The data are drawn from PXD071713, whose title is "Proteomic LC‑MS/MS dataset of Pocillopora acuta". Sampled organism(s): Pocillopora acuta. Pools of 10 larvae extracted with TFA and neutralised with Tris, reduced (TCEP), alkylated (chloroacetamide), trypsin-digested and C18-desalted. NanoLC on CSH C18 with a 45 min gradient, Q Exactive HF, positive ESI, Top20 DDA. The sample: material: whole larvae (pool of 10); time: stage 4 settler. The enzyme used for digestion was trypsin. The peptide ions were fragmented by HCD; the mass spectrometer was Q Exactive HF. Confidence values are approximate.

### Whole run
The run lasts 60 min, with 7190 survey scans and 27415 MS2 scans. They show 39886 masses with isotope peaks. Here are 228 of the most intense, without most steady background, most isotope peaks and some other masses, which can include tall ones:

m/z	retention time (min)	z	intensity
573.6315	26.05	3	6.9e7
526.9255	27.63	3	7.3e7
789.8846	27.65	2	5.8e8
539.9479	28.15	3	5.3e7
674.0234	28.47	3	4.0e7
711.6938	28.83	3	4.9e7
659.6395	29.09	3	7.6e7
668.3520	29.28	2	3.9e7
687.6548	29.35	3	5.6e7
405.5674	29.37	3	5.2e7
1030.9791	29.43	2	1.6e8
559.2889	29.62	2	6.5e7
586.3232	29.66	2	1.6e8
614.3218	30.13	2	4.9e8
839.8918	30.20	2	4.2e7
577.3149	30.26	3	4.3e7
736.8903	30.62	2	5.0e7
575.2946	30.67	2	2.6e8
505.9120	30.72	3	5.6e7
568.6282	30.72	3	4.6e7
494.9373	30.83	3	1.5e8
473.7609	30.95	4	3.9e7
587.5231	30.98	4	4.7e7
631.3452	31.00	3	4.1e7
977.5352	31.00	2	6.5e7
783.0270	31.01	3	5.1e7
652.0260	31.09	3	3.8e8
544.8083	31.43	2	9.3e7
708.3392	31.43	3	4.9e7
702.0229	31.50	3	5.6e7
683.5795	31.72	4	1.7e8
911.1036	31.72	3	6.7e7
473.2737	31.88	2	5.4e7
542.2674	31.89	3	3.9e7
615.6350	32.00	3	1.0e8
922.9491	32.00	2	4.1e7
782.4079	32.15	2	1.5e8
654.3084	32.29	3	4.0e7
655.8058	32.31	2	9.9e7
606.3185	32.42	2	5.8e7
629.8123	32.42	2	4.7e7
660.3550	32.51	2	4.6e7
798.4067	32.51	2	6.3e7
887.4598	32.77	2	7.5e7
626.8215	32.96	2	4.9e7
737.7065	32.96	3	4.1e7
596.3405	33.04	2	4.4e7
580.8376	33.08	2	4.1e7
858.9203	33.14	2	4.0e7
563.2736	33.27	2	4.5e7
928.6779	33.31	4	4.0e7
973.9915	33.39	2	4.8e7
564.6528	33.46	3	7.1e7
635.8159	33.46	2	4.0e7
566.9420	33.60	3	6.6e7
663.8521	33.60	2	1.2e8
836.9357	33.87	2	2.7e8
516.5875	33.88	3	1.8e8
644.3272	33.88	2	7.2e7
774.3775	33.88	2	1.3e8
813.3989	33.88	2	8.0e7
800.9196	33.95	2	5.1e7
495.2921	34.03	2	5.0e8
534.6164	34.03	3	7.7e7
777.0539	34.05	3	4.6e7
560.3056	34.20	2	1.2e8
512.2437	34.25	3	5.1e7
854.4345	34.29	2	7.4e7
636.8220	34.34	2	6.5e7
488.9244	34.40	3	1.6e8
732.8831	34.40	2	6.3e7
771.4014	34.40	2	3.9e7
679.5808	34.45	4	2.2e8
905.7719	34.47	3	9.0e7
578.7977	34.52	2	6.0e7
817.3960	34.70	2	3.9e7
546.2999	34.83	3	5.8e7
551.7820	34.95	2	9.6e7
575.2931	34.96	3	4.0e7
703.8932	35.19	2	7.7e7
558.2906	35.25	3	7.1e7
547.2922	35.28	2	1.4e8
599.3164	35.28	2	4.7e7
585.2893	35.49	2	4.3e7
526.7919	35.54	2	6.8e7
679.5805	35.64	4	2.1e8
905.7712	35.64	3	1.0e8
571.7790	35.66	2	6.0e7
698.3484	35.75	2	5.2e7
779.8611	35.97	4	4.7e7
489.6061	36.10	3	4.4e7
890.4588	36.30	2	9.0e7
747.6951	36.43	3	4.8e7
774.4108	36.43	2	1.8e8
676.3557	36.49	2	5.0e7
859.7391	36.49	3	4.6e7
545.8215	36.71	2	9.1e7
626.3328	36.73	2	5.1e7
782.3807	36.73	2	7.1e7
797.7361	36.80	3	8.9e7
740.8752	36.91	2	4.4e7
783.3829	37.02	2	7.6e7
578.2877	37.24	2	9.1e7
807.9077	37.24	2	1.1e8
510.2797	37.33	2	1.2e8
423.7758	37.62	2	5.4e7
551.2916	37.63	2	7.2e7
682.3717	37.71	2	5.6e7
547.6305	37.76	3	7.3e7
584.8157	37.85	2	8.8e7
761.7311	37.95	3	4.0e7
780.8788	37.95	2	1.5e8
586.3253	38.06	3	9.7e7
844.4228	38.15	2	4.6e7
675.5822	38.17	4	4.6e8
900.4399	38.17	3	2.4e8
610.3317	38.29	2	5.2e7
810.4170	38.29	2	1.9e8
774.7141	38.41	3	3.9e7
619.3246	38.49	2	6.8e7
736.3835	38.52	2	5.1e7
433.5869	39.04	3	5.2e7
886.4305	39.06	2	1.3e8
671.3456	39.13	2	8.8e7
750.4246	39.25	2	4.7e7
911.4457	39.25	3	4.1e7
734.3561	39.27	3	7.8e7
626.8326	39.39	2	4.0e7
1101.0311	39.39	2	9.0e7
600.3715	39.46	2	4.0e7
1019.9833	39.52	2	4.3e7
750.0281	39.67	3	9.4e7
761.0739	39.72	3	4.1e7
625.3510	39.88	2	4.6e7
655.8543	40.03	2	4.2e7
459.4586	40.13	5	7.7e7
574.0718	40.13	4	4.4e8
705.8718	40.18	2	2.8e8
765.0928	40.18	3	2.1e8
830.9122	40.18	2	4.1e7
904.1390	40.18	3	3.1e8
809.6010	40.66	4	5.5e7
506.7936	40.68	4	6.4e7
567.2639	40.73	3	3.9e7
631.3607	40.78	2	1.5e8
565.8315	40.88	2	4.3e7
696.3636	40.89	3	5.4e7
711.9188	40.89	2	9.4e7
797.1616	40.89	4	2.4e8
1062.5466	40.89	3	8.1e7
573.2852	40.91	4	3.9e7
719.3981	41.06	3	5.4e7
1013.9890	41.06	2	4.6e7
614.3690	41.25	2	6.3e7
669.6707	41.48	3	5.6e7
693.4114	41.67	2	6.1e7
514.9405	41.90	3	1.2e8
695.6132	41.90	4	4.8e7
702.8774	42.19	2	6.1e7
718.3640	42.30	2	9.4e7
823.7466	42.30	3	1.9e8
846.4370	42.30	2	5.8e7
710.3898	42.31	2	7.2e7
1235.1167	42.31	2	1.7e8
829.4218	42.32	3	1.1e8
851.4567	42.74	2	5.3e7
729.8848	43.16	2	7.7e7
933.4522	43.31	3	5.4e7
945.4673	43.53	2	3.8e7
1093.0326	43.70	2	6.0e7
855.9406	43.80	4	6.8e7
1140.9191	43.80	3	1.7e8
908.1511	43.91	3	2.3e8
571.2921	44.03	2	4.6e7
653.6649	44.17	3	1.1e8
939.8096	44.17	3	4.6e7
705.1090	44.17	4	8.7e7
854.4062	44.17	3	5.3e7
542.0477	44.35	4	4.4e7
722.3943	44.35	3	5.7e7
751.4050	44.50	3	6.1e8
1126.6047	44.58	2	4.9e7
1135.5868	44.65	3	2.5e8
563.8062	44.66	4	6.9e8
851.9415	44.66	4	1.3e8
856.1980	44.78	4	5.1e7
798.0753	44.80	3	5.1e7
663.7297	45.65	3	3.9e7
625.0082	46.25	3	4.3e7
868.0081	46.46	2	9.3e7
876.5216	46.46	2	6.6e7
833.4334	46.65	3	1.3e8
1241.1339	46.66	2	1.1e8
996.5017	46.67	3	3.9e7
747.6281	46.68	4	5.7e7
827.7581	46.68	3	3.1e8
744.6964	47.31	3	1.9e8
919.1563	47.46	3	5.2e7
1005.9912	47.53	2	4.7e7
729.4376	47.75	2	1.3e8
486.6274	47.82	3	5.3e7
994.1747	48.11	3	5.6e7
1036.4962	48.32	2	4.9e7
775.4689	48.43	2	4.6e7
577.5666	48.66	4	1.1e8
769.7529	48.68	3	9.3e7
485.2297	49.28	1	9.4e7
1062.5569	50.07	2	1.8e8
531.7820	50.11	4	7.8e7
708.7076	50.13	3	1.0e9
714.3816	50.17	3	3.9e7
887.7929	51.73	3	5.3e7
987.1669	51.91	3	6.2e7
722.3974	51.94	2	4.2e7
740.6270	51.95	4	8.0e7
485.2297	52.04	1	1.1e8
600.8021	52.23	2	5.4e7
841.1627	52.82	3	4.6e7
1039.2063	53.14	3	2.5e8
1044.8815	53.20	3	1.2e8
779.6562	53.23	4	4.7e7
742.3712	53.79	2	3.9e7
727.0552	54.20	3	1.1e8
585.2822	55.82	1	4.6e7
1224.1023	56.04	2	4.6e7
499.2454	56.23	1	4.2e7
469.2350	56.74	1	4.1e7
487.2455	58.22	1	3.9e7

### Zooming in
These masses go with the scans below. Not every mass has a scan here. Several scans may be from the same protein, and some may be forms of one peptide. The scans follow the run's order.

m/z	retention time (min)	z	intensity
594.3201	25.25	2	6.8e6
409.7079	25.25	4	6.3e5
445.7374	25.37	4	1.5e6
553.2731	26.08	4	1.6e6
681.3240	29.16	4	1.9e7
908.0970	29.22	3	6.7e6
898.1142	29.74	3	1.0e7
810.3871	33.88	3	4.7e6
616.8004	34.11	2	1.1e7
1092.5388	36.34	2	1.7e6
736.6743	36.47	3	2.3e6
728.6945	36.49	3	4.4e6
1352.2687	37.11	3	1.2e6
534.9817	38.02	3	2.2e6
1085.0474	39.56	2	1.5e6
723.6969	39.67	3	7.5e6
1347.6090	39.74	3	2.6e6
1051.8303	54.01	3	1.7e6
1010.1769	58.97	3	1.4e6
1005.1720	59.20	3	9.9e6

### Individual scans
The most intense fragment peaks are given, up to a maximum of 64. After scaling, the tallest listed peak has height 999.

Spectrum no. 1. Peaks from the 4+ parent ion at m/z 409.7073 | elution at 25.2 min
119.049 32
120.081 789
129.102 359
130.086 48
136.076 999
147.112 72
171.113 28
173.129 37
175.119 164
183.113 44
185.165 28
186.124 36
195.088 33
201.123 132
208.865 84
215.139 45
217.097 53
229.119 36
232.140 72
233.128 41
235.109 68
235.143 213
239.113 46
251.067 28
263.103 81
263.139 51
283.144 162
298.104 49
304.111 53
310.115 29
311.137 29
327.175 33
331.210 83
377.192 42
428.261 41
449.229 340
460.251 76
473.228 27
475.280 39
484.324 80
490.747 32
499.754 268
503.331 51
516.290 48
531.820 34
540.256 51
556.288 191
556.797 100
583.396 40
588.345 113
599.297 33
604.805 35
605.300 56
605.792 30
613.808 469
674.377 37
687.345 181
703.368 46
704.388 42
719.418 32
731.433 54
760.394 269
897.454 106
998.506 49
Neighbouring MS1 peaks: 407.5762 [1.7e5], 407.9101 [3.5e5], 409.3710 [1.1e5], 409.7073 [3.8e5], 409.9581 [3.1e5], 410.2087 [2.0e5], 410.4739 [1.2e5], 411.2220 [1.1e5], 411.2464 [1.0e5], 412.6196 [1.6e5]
Best hit: unidentified

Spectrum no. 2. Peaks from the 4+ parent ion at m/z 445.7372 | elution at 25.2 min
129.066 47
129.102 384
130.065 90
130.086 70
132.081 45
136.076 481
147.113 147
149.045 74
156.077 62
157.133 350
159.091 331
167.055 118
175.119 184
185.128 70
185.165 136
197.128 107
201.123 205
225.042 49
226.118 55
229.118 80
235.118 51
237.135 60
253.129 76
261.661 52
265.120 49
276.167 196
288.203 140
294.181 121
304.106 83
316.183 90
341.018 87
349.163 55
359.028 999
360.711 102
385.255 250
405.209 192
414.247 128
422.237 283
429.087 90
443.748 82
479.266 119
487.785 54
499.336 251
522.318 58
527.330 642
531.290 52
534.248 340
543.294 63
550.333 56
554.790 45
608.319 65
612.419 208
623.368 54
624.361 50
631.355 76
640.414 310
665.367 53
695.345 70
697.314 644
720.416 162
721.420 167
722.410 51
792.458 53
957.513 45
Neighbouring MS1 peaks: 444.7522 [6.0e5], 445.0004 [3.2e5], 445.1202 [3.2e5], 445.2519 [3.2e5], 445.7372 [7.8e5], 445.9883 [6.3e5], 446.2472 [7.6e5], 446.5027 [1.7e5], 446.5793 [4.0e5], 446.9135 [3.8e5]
Best hit: KVHVHLDGAQSWGAFK, probability 99%
Source protein: Aminotransferase class V domain-containing protein (PMEA_00034524, A0AAU9Y284, Pocillopora meandrina)
Marked peaks:
y1-18	129.102
Imm-W	159.091
y4	422.237
b5^3	201.123
y4-17	405.209
y1	147.113
y2	294.181
b9^2	479.266
b8^2	443.748
y1-17	130.086
y6	695.345
y5	608.319
b10^2	543.294
b9	957.513

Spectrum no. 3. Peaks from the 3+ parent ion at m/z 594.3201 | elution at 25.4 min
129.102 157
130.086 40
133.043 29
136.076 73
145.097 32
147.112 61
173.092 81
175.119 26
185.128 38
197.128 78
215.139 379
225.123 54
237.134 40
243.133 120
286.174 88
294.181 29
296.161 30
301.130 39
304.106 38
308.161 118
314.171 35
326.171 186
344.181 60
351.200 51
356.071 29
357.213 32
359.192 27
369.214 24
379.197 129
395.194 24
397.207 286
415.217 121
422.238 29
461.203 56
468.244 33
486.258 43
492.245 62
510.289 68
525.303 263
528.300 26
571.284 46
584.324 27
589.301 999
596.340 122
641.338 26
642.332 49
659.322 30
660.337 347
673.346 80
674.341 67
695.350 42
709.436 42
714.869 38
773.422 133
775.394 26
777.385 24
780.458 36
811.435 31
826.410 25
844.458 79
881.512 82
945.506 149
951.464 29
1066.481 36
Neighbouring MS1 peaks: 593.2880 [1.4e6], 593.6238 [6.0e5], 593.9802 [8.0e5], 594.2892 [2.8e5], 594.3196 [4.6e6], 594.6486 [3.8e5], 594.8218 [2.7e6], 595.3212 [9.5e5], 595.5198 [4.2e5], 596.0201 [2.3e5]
Best hit: KVHVHLDGAQSWGAFK selected as M+1, probability 85%; or none of these, probability 15%
Source protein: Aminotransferase class V domain-containing protein (PMEA_00034524, A0AAU9Y284, Pocillopora meandrina)
Marked peaks:
y1-18	129.102
y1	147.112
y6	695.350
y1-17	130.086
y10	1066.481
y9	951.464
y2	294.181
y4	422.238
b5-17	584.324
y15^2	826.410

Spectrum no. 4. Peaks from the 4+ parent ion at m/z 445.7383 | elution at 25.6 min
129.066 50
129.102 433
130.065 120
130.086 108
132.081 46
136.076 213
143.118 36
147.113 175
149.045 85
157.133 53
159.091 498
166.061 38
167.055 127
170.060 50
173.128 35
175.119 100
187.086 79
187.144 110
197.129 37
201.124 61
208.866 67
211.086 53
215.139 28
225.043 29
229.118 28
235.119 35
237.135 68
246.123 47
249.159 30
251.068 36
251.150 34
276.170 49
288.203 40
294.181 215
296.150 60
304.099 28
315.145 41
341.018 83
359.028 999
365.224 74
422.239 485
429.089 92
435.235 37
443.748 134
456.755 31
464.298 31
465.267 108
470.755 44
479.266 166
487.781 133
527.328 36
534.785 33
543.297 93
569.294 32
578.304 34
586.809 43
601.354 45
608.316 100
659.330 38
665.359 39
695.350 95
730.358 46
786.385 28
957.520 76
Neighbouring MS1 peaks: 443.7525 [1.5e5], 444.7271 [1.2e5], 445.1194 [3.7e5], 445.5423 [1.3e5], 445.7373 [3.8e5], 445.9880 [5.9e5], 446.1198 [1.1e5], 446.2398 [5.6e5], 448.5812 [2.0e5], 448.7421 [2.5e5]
Same precursor as scan 2 and at about the same time. The peaks in common include that scan's b9, b9^2, b10^2, y1, y2, y4, y5 and y6.
Best hit: KVHVHLDGAQSWGAFK, probability 99%
Source protein: Aminotransferase class V domain-containing protein (PMEA_00034524, A0AAU9Y284, Pocillopora meandrina)
Marked peaks:
Imm-W	159.091
y4	422.239
y1-18	129.102
y2	294.181
y1	147.113
b9^2	479.266
b8^2	443.748
y1-17	130.086
y5	608.316
y6	695.350
b10^2	543.297
b9	957.520
b3	365.224
VH internal	237.135
b5^3	201.124
y5-17^2	296.150
GA internal	129.066
y2-18	276.170
b5	601.354
b9-17^2	470.755
b11^2	586.809
WGA internal	315.145
b8-17^2	435.235
HL internal	251.150
b11-17^2	578.304
b10-17^2	534.785
b4	464.298
LD internal	229.118

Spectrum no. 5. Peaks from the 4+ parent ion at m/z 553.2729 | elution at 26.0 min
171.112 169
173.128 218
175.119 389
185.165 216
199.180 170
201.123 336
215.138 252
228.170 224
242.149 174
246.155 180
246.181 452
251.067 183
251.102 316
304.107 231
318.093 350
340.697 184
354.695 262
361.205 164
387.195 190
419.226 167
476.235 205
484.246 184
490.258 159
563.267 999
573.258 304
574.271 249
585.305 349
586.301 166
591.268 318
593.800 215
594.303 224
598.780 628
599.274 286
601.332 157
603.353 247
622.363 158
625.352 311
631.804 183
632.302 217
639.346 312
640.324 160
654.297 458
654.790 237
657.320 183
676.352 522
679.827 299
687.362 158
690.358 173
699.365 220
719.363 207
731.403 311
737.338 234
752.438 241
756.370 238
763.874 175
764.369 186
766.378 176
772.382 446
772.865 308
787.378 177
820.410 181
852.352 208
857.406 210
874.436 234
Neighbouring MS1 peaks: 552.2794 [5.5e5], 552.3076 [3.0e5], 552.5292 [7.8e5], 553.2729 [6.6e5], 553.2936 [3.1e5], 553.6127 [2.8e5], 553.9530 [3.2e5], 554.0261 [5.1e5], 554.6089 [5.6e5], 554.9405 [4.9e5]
Best hit: IIHNFM[+15.9949]IQGGDFTKGDGTGGK selected as M+1, probability 90%
Source protein: Peptidyl-prolyl cis-trans isomerase (PMEA_00011024, A0AAU9VSF6, Pocillopora meandrina)
Marked peaks:
y13^2	598.780
y14-17^2	654.297
b6	772.382
y7	591.268
b5	625.352
y7-18	573.258
b13-17^2	737.338
y17-18^2	857.406
y8	719.363
y10^2	484.246
y9	820.410
a2	199.180
y5	419.226

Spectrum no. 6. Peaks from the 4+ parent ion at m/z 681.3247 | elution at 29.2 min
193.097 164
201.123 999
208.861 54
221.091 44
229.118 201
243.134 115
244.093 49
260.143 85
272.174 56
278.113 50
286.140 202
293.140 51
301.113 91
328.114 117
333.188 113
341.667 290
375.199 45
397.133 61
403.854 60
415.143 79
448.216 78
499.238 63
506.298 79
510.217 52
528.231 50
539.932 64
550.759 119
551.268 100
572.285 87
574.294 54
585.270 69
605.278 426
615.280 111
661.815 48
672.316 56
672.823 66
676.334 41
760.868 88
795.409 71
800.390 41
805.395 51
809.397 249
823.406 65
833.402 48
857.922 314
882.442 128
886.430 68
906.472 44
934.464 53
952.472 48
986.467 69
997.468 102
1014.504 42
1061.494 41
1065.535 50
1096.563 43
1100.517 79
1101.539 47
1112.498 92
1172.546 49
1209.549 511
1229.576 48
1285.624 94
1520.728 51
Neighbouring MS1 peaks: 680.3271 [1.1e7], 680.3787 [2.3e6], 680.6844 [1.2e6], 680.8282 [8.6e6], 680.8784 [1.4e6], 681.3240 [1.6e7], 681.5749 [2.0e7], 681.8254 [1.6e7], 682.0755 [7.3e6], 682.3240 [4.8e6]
Best hit: DIGYNGEMKPPPTLPDDSLPHDASR, probability 99%
Source protein: Aminotransferase class V domain-containing protein (PMEA_00034524, A0AAU9Y284, Pocillopora meandrina)
Marked peaks:
a2	201.123
y11	1209.549
y11^2	605.278
y16^2	857.922
y6^2	341.667
y15^2	809.397
b3	286.140
b2	229.118
GY-28 internal	193.097
y8	882.442
PDD internal	328.114
y3	333.188
y9	997.468
y10	1112.498
NGE internal	301.113
y14^2	760.868
y16^3	572.285
MK internal	260.143
PPPTL internal	506.298
PDDS internal	415.143
y4	448.216
y7	795.409
y5	585.270
y15^3	539.932
y9^2	499.238
y11^3	403.854
y5^2	293.140
y14	1520.728
YN internal	278.113
PDDSL internal	528.231
y12^2	661.815
GY internal	221.091
y15-18^2	800.390

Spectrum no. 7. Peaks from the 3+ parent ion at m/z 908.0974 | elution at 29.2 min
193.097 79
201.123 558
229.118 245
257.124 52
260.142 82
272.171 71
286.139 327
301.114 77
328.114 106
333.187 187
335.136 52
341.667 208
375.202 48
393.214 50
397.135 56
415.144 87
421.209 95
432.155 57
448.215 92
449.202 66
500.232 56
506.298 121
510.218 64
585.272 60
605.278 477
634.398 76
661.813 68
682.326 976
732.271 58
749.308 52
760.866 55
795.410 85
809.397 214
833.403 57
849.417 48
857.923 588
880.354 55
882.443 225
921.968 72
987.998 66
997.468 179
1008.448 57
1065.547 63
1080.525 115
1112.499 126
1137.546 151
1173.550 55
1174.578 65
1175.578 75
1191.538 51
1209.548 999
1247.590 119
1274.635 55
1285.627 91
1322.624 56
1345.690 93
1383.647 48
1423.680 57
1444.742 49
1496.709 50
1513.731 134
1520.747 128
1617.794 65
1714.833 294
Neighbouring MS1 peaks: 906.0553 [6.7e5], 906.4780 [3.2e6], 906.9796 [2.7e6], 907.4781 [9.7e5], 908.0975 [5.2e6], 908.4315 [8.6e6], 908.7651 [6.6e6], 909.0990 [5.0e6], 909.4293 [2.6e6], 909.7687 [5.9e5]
The same neutral mass as scan 6, at another charge and at about the same time. The peaks in common include scan 6's y10, y11, y11^2, y12^2, y14, y14^2, y15^2 and y16^2.
Best hit: DIGYNGEMKPPPTLPDDSLPHDASR, probability 99%
Source protein: Aminotransferase class V domain-containing protein (PMEA_00034524, A0AAU9Y284, Pocillopora meandrina)
Marked peaks:
y11	1209.548
y6	682.326
y16^2	857.923
a2	201.123
y11^2	605.278
b3	286.139
y16	1714.833
b2	229.118
y8	882.443
y15^2	809.397
y6^2	341.667
y3	333.187
y9	997.468
y21^2	1137.546
b14	1513.731
y14	1520.747
y10	1112.499
PPPTL internal	506.298
y23^2	1247.590
y20^2	1080.525
PDD internal	328.114
a4	421.209
y4	448.215
PDDS internal	415.144
y7	795.410
MK internal	260.142
NGE internal	301.114
y17^2	921.968
y12^2	661.813
b4	449.202
y15	1617.794
y5	585.272
y13	1423.680
b9	1008.448
NGEM internal	432.155
y12	1322.624
y14^2	760.866
b8	880.354
b7	749.308
GYN internal	335.136
y11-18	1191.538
b14-17	1496.709
PPPT internal	393.214
y16-17^2	849.417

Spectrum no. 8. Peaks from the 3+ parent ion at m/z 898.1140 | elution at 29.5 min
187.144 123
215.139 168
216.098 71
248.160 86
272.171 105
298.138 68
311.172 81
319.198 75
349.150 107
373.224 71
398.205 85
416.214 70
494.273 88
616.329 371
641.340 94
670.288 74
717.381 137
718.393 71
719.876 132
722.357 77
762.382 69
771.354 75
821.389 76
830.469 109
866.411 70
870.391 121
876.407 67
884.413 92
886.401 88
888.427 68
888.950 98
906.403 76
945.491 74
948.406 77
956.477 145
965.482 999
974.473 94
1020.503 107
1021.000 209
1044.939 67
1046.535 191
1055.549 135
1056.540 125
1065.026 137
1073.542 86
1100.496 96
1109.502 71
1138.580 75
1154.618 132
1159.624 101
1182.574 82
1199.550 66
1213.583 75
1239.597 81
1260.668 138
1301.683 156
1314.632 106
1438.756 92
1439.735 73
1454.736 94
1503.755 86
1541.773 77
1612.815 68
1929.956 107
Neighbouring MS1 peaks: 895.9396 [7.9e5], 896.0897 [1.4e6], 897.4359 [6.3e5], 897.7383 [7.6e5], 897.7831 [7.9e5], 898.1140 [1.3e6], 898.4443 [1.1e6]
Best hit: no reliable match

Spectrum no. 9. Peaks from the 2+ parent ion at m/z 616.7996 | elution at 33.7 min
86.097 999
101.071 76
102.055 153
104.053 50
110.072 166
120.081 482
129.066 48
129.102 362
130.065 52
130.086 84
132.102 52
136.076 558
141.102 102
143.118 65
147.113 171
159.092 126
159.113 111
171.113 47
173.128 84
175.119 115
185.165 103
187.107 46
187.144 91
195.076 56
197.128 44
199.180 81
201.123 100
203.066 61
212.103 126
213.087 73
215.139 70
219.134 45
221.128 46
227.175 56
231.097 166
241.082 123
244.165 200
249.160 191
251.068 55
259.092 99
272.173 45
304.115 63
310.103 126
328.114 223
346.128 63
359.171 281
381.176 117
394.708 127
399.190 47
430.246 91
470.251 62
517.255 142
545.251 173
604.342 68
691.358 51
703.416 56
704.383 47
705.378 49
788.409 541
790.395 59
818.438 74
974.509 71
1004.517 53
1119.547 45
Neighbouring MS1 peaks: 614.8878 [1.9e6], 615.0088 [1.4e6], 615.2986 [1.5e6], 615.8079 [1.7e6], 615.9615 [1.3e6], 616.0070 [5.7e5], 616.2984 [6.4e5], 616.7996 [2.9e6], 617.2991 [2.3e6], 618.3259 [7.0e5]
Best hit: EESVPNFWPK, probability 99%
Source protein: Aminotransferase class V domain-containing protein (PMEA_00034524, A0AAU9Y284, Pocillopora meandrina)
Marked peaks:
y6	788.409
Imm-F	120.081
y1-18	129.102
PNF internal	359.171
b3-18	328.114
y2	244.165
PNFW internal	545.251
y1	147.113
a2	231.097
a1	102.055
y6^2	394.708
Imm-W	159.092
b2-18	241.082
b2	259.092
y3	430.246
y1-17	130.086
y8	974.509
b3	346.128
y5	691.358

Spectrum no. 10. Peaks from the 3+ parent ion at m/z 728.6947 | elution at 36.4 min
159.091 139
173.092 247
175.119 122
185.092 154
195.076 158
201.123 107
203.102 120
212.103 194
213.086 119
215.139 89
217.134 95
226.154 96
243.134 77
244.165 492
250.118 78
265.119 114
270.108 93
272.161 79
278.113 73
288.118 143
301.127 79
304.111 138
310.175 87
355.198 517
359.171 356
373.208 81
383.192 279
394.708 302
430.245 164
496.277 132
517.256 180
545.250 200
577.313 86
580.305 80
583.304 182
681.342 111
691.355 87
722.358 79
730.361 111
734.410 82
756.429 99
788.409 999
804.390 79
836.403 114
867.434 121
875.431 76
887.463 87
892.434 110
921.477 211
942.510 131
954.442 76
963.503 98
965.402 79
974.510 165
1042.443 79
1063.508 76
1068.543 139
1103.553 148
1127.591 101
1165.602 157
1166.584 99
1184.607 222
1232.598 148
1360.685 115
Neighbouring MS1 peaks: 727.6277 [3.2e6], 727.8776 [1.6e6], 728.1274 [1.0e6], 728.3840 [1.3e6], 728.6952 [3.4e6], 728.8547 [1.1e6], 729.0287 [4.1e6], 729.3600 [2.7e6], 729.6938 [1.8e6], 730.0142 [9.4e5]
Relative to scan 9, this peptide measures about 951.48 Da heavier. Shared peaks include scan 9's y2, y3, y5, y6, y6^2 and y8.
Best hit: ETGILYM[+15.9949]KEESVPNFWPK, probability 99%
Source protein: Aminotransferase class V domain-containing protein (PMEA_00034524, A0AAU9Y284, Pocillopora meandrina)
Marked peaks:
y6	788.409
y2	244.165
PNF internal	359.171
y6^2	394.708
b4-18	383.192
PNFW internal	545.250
PN internal	212.103
y8	974.510
y3	430.245
y10	1232.598
y9	1103.553
b3	288.118
Imm-W	159.091
b5-18	496.277
a2	203.102
b2-18	213.086
y11	1360.685
y14^2	892.434
y2-18	226.154
b3-18	270.108
y5	691.355
y4	577.313
TGI internal	272.161
b14^2	804.390
b9-18	1063.508
Another precursor seems to contribute: EYPFNNLYLER (2+), giving y1 175.119, y4 580.305, y7 921.477, y8 1068.543, y9 1165.602

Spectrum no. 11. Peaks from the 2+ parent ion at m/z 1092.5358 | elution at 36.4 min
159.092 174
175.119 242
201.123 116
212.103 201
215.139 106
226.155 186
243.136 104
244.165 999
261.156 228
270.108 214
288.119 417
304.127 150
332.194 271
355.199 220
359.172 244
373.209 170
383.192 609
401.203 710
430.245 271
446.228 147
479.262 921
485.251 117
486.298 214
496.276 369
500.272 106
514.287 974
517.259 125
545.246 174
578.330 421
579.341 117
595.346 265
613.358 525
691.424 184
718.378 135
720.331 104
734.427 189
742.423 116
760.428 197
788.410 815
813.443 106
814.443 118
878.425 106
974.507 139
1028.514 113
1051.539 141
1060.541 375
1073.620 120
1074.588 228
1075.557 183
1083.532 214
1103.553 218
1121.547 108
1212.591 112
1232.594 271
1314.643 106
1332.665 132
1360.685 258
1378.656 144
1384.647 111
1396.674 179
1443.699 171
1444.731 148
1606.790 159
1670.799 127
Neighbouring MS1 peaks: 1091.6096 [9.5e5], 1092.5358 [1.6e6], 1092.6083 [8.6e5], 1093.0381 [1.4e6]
Same neutral mass as scan 10, in a different charge state and at about the same time. Recurring here: that scan's b3, y2, y3, y6, y8, y9, y10 and y11.
Best hit: ETGILYM[+15.9949]KEESVPNFWPK, probability 99%
Source protein: Aminotransferase class V domain-containing protein (PMEA_00034524, A0AAU9Y284, Pocillopora meandrina)
Marked peaks:
y2	244.165
b5	514.287
y6	788.410
b4	401.203
b4-18	383.192
b3	288.119
p-64^2	1060.541
b5-18	496.276
y3	430.245
y10	1232.594
y11	1360.685
PNF internal	359.172
y9	1103.553
b3-18	270.108
p-18^2	1083.532
PN internal	212.103
y2-18	226.155
b12	1396.674
Imm-W	159.092
a4	373.209
y13-64	1606.790
b12-18	1378.656
y8	974.507
b12-64	1332.665
y13	1670.799

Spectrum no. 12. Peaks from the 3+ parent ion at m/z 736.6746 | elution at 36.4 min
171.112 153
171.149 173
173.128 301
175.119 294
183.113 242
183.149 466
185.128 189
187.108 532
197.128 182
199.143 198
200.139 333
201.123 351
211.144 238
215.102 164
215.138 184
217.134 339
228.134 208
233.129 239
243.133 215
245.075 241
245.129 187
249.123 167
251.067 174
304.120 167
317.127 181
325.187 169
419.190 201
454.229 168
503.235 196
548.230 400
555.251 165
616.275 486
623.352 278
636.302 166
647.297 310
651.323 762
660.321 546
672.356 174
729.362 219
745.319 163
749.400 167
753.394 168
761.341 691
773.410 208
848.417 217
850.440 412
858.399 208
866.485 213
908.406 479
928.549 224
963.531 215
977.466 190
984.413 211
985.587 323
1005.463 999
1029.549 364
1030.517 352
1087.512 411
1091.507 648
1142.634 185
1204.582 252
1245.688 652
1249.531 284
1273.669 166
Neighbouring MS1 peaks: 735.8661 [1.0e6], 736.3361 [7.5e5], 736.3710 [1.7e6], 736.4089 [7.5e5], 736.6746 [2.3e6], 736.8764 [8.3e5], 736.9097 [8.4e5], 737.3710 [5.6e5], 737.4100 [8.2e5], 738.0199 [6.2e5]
Best hit: IADC[+57.0215]GVIEVDEPFNVERED selected as M+2, probability 99%
Source protein: Peptidyl-prolyl cis-trans isomerase (PMEA_00011024, A0AAU9VSF6, Pocillopora meandrina)
Marked peaks:
y8	1005.463
y6	761.341
b6	616.275
y7	908.406
y4	548.230
y5	647.297
y10	1249.531
y2-18	245.075
b7	729.362
b8	858.399
y3	419.190
y8^2	503.235
b2	185.128
C[+57.0215]GV internal	317.127

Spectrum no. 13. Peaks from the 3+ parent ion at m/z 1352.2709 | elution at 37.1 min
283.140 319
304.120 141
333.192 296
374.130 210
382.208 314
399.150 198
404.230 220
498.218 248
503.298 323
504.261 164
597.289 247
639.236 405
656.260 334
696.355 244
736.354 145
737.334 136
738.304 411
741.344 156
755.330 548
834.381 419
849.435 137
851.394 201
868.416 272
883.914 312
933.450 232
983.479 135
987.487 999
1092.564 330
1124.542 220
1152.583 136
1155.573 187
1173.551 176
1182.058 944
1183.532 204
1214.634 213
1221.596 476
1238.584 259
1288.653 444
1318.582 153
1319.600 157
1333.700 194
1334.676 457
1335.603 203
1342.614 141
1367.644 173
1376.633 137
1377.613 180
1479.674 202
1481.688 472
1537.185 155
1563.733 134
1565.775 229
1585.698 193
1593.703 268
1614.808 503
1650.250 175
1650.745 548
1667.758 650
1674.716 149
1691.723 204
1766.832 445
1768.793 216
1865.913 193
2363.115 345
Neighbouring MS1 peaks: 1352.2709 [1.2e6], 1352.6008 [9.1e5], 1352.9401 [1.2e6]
Best hit: NGSDPNAVINNGM[+15.9949]DFEPGDEVVVWNENHPTNGDVAWK selected as M+1, probability 90%; or NGSDPNAVINN[+0.9840]GM[+15.9949]DFEPGDEVVVWNENHPTNGDVAWK, probability 10%
Source protein: Aminotransferase class V domain-containing protein (PMEA_00034524, A0AAU9Y284, Pocillopora meandrina)
Marked peaks (first sequence):
y9	987.487
y21^2	1182.058
y14	1667.758
y14-17	1650.745
b8	755.330
y13	1481.688
y15	1766.832
y14^2	834.381
b8-17	738.304
b7-17	639.236
y21	2363.115
b7	656.260
y4	503.298
PNA internal	283.140
PNAV internal	382.208
y15^2	883.914
y2	333.192
b9	868.416
y28^2	1593.703
y11	1238.584
PGDEV internal	498.218
PGDEVV internal	597.289
y16^2	933.450
y3	404.230
y10	1124.542
b4	374.130
b16	1691.723
y26^2	1479.674
b9-17	851.394
EPGD internal	399.150
y16	1865.913
y24^2	1377.613
y21-17^2	1173.551
y29^2	1650.250
y12	1367.644
y13^2	741.344
b8-18	737.334

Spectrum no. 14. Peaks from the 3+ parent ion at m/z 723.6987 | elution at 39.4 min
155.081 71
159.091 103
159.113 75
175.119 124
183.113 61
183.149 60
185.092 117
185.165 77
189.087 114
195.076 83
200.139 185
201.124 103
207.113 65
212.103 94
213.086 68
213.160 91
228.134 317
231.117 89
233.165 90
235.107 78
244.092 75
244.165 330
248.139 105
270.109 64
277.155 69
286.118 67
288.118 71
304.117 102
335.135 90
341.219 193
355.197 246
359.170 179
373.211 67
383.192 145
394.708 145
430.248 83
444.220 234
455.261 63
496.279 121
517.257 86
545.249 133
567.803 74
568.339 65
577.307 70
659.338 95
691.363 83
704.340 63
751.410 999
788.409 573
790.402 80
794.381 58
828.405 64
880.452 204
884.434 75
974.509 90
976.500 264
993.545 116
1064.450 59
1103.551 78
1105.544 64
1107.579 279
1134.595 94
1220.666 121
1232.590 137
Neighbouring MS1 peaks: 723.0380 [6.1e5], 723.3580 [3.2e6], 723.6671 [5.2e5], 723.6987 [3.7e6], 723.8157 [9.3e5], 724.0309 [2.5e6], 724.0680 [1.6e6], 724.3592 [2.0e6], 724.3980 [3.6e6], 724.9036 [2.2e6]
Best hit: ETGILYMKEESVPNFWPK selected as M+1, probability 99%
Source protein: Aminotransferase class V domain-containing protein (PMEA_00034524, A0AAU9Y284, Pocillopora meandrina)
Marked peaks:
y6	788.409
y2	244.165
PNF internal	359.170
b4-18	383.192
y6^2	394.708
y10	1232.590
PNFW internal	545.249
b5-18	496.279
Imm-W	159.091
b6-18	659.338
y8	974.509
y3	430.248
y5	691.363
y9	1103.551
y14^2	884.434
b3	288.118
y4	577.307
b2-18	213.086
y3-17^2	207.113
b3-18	270.109

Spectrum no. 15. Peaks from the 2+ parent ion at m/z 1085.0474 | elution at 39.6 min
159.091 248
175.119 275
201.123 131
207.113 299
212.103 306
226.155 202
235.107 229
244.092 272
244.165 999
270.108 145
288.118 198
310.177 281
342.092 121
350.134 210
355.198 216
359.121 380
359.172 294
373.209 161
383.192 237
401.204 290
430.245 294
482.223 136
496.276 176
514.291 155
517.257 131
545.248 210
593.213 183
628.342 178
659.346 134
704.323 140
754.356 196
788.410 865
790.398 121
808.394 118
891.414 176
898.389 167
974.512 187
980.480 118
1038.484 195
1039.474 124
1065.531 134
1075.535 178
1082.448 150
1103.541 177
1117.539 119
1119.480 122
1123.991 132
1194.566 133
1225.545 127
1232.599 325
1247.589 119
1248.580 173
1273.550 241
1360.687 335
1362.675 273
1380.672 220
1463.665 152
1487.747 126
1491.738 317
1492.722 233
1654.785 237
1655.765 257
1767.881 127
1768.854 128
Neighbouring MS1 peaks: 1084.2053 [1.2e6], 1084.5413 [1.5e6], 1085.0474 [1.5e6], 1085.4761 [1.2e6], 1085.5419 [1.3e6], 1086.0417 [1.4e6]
Best hit: ETGILYMKEESVPNFWPK selected as M+1, probability 99%
Source protein: Aminotransferase class V domain-containing protein (PMEA_00034524, A0AAU9Y284, Pocillopora meandrina)
Marked peaks:
y2	244.165
y6	788.410
y11	1360.687
y10	1232.599
y12	1491.738
PN internal	212.103
PNF internal	359.172
y3	430.245
b4	401.204
b12-18	1362.675
Imm-W	159.091
y13	1654.785
b4-18	383.192
b12	1380.672
PNFW internal	545.248
y2-18	226.155
b3	288.118
y8	974.512
p-18^2	1075.535
y9	1103.541
b5-18	496.276
a4	373.209
b5	514.291
b3-18	270.108
b6-18	659.346
b9	1065.531
b10	1194.566
y14	1767.881
b7	808.394

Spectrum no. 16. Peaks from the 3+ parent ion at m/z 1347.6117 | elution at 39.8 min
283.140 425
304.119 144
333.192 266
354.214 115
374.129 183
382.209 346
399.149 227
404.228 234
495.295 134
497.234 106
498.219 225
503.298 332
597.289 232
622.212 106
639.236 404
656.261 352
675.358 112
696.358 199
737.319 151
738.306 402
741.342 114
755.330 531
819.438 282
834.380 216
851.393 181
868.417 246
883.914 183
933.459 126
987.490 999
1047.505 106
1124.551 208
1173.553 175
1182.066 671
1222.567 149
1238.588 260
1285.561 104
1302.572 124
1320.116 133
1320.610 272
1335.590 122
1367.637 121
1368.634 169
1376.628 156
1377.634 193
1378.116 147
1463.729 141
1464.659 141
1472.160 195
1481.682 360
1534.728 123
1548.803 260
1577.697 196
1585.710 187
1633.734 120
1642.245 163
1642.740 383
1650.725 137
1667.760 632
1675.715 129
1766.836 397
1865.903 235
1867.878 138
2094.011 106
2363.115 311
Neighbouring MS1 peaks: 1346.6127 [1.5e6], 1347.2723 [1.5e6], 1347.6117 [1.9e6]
Best hit: NGSDPNAVINNGMDFEPGDEVVVWNENHPTNGDVAWK selected as M+3, probability 90%; or NGSDPNAVINN[+0.9840]GMDFEPGDEVVVWNENHPTNGDVAWK selected as M+2, probability 5%
Source protein: Aminotransferase class V domain-containing protein (PMEA_00034524, A0AAU9Y284, Pocillopora meandrina)
Marked peaks (first sequence):
y9	987.490
y21^2	1182.066
y14	1667.760
b8	755.330
PNA internal	283.140
b7-17	639.236
b8-17	738.306
y15	1766.836
y29^2 13C	1642.740
y13	1481.682
b7	656.261
PNAV internal	382.209
y4	503.298
y21	2363.115
y23^2 13C	1320.610
y2	333.192
y11	1238.588
b9	868.417
y16	1865.903
y3	404.228
PGDEVV internal	597.289
EPGD internal	399.149
PGDEV internal	498.219
y14^2	834.380
y10	1124.551
y24^2	1377.634
y28^2	1585.710
b4	374.129
y15^2	883.914
b9-17	851.393
y21-17^2	1173.553
y24-18^2	1368.634
y29^2	1642.245
b8-18	737.319
y13-17	1464.659
y14-17	1650.725
PNAVI internal	495.295
y23^2	1320.116
b16	1675.715
y16^2	933.459
y12	1367.637
y29-17^2	1633.734
y13^2	741.342
y6	675.358
y18^2	1047.505
y18	2094.011

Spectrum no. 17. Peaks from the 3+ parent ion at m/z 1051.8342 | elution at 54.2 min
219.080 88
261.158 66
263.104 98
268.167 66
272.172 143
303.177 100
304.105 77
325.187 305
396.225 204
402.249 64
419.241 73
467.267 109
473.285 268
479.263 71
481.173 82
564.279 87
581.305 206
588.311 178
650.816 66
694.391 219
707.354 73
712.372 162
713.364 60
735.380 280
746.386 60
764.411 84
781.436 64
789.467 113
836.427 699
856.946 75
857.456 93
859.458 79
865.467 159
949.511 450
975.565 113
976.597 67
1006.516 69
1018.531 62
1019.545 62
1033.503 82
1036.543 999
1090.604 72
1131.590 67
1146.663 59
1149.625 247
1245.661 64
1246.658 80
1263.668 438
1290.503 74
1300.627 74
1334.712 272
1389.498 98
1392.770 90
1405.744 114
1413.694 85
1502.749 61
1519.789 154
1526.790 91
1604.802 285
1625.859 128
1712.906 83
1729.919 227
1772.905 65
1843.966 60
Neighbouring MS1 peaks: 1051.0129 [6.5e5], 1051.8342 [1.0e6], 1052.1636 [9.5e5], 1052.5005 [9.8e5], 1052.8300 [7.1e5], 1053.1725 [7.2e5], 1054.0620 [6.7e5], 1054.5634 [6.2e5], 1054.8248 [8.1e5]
Best hit: SM[+15.9949]FNFDDYADTVPINAANLSITFDAVQR selected as M+2, probability 95%
Source protein: Aminotransferase class V domain-containing protein (PMEA_00034524, A0AAU9Y284, Pocillopora meandrina)
Marked peaks:
y9	1036.543
y7	836.427
y8	949.511
y11	1263.668
PIN internal	325.187
y6	735.380
y12	1334.712
y4	473.285
y10	1149.625
y16	1729.919
PINAAN internal	581.305
PINA internal	396.225
y5	588.311
y16^2	865.467
y14	1519.789
y13	1405.744
y2	303.177
FD internal	263.104
y16-17	1712.906
y11-18 13C	1246.658
y16-17^2	856.946
y11-18	1245.661
y3	402.249
y9-18	1018.531
y14-17	1502.749

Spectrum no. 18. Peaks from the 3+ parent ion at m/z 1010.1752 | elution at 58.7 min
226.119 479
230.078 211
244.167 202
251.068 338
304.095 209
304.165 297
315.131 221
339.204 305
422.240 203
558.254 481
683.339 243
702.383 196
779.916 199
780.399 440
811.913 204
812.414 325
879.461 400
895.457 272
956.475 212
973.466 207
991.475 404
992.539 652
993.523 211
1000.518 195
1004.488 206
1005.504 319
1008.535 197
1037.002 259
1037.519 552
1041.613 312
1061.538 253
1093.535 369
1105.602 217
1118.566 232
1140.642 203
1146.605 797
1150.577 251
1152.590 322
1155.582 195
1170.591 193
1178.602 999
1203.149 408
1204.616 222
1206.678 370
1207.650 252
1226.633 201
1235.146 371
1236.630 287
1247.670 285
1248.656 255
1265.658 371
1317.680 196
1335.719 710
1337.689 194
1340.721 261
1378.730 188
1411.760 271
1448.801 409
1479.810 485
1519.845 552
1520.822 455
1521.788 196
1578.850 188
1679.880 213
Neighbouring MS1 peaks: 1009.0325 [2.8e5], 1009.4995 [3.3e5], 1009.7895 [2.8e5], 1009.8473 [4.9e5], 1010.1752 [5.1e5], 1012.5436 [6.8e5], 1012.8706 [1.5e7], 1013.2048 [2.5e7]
Best hit: NDTNLIGLLYTADLM[+15.9949]DLIGFDRIEER selected as M+2, probability 90%
Source protein: Aminotransferase class V domain-containing protein (PMEA_00034524, A0AAU9Y284, Pocillopora meandrina)
Marked peaks:
y20^2	1178.602
y20-64^2	1146.605
b5	558.254
y21-64^2	1203.149
y21^2	1235.146
y18^2	1093.535
y13^2 13C	812.414
y2	304.165
y10	1247.670
y17^2	1037.002
b2	230.078
y8-17	1004.488
y13^2	811.913
y21-17^2	1226.633
y13-64^2	779.916
y5	702.383

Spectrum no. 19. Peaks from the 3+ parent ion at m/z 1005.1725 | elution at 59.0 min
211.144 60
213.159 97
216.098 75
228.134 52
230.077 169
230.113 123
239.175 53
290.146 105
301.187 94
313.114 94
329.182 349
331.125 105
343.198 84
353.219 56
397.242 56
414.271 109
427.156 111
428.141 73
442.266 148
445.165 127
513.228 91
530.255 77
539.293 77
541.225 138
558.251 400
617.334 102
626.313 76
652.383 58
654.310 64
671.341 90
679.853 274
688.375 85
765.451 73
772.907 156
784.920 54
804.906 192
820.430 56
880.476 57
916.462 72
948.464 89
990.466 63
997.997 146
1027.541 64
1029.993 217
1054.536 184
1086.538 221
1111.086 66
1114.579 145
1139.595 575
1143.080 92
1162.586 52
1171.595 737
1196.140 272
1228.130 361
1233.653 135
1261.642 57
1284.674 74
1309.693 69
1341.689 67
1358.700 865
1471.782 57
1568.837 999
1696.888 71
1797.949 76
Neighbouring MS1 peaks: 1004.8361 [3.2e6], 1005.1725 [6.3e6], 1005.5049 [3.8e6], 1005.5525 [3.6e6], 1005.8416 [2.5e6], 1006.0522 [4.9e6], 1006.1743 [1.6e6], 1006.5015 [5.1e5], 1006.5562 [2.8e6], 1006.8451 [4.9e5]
Best hit: NDTNLIGLLYTADLMDLIGFDRIEER selected as M+3, probability 60%; or none of these, probability 40%
Source protein: Aminotransferase class V domain-containing protein (PMEA_00034524, A0AAU9Y284, Pocillopora meandrina), if the peptide is right
Marked peaks:
b5	558.251
b2	230.077
b5-17	541.225
b4	445.165
b4-18	427.156
b3	331.125
b3-18	313.114
b6	671.341
a5	530.255
b4-17	428.141
b6-17	654.310

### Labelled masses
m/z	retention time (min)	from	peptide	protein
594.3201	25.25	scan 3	KVHVHLDGAQSWGAFK selected as M+1	Aminotransferase class V domain-containing protein (A0AAU9Y284)
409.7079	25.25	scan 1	no label	-
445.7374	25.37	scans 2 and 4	KVHVHLDGAQSWGAFK	Aminotransferase class V domain-containing protein (A0AAU9Y284)
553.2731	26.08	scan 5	IIHNFM[+15.9949]IQGGDFTKGDGTGGK selected as M+1	Peptidyl-prolyl cis-trans isomerase (A0AAU9VSF6)
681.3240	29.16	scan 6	DIGYNGEMKPPPTLPDDSLPHDASR	Aminotransferase class V domain-containing protein (A0AAU9Y284)
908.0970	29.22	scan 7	DIGYNGEMKPPPTLPDDSLPHDASR	Aminotransferase class V domain-containing protein (A0AAU9Y284)
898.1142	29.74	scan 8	no label	-
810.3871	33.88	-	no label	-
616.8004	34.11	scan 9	EESVPNFWPK	Aminotransferase class V domain-containing protein (A0AAU9Y284)
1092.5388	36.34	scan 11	ETGILYM[+15.9949]KEESVPNFWPK	Aminotransferase class V domain-containing protein (A0AAU9Y284)
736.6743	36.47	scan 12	IADC[+57.0215]GVIEVDEPFNVERED selected as M+2	Peptidyl-prolyl cis-trans isomerase (A0AAU9VSF6)
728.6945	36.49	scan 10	ETGILYM[+15.9949]KEESVPNFWPK	Aminotransferase class V domain-containing protein (A0AAU9Y284)
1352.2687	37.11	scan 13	NGSDPNAVINNGM[+15.9949]DFEPGDEVVVWNENHPTNGDVAWK selected as M+1	Aminotransferase class V domain-containing protein (A0AAU9Y284)
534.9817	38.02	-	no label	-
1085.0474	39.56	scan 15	ETGILYMKEESVPNFWPK selected as M+1	Aminotransferase class V domain-containing protein (A0AAU9Y284)
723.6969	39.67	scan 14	ETGILYMKEESVPNFWPK selected as M+1	Aminotransferase class V domain-containing protein (A0AAU9Y284)
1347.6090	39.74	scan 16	NGSDPNAVINNGMDFEPGDEVVVWNENHPTNGDVAWK selected as M+3	Aminotransferase class V domain-containing protein (A0AAU9Y284)
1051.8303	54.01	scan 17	SM[+15.9949]FNFDDYADTVPINAANLSITFDAVQR selected as M+2	Aminotransferase class V domain-containing protein (A0AAU9Y284)
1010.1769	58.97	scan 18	NDTNLIGLLYTADLM[+15.9949]DLIGFDRIEER selected as M+2	Aminotransferase class V domain-containing protein (A0AAU9Y284)
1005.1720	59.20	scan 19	NDTNLIGLLYTADLMDLIGFDRIEER selected as M+3 (uncertain)	Aminotransferase class V domain-containing protein (A0AAU9Y284), if the peptide is right

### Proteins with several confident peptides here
- Scans 2, 3, 4, 6, 7, 9, 10, 11, 13, 14, 15, 16, 17 and 18: 7 peptides of Aminotransferase class V domain-containing protein (PMEA_00034524, A0AAU9Y284, Pocillopora meandrina). These scans cover residues 61-88, 137-173, 241-256, 280-322 and 330-355 of its 477 residues. Scan 19 may belong here too.
- Scans 5 and 12: 2 peptides of Peptidyl-prolyl cis-trans isomerase (PMEA_00011024, A0AAU9VSF6, Pocillopora meandrina). These scans cover residues 96-116 and 198-216 of its 216 residues.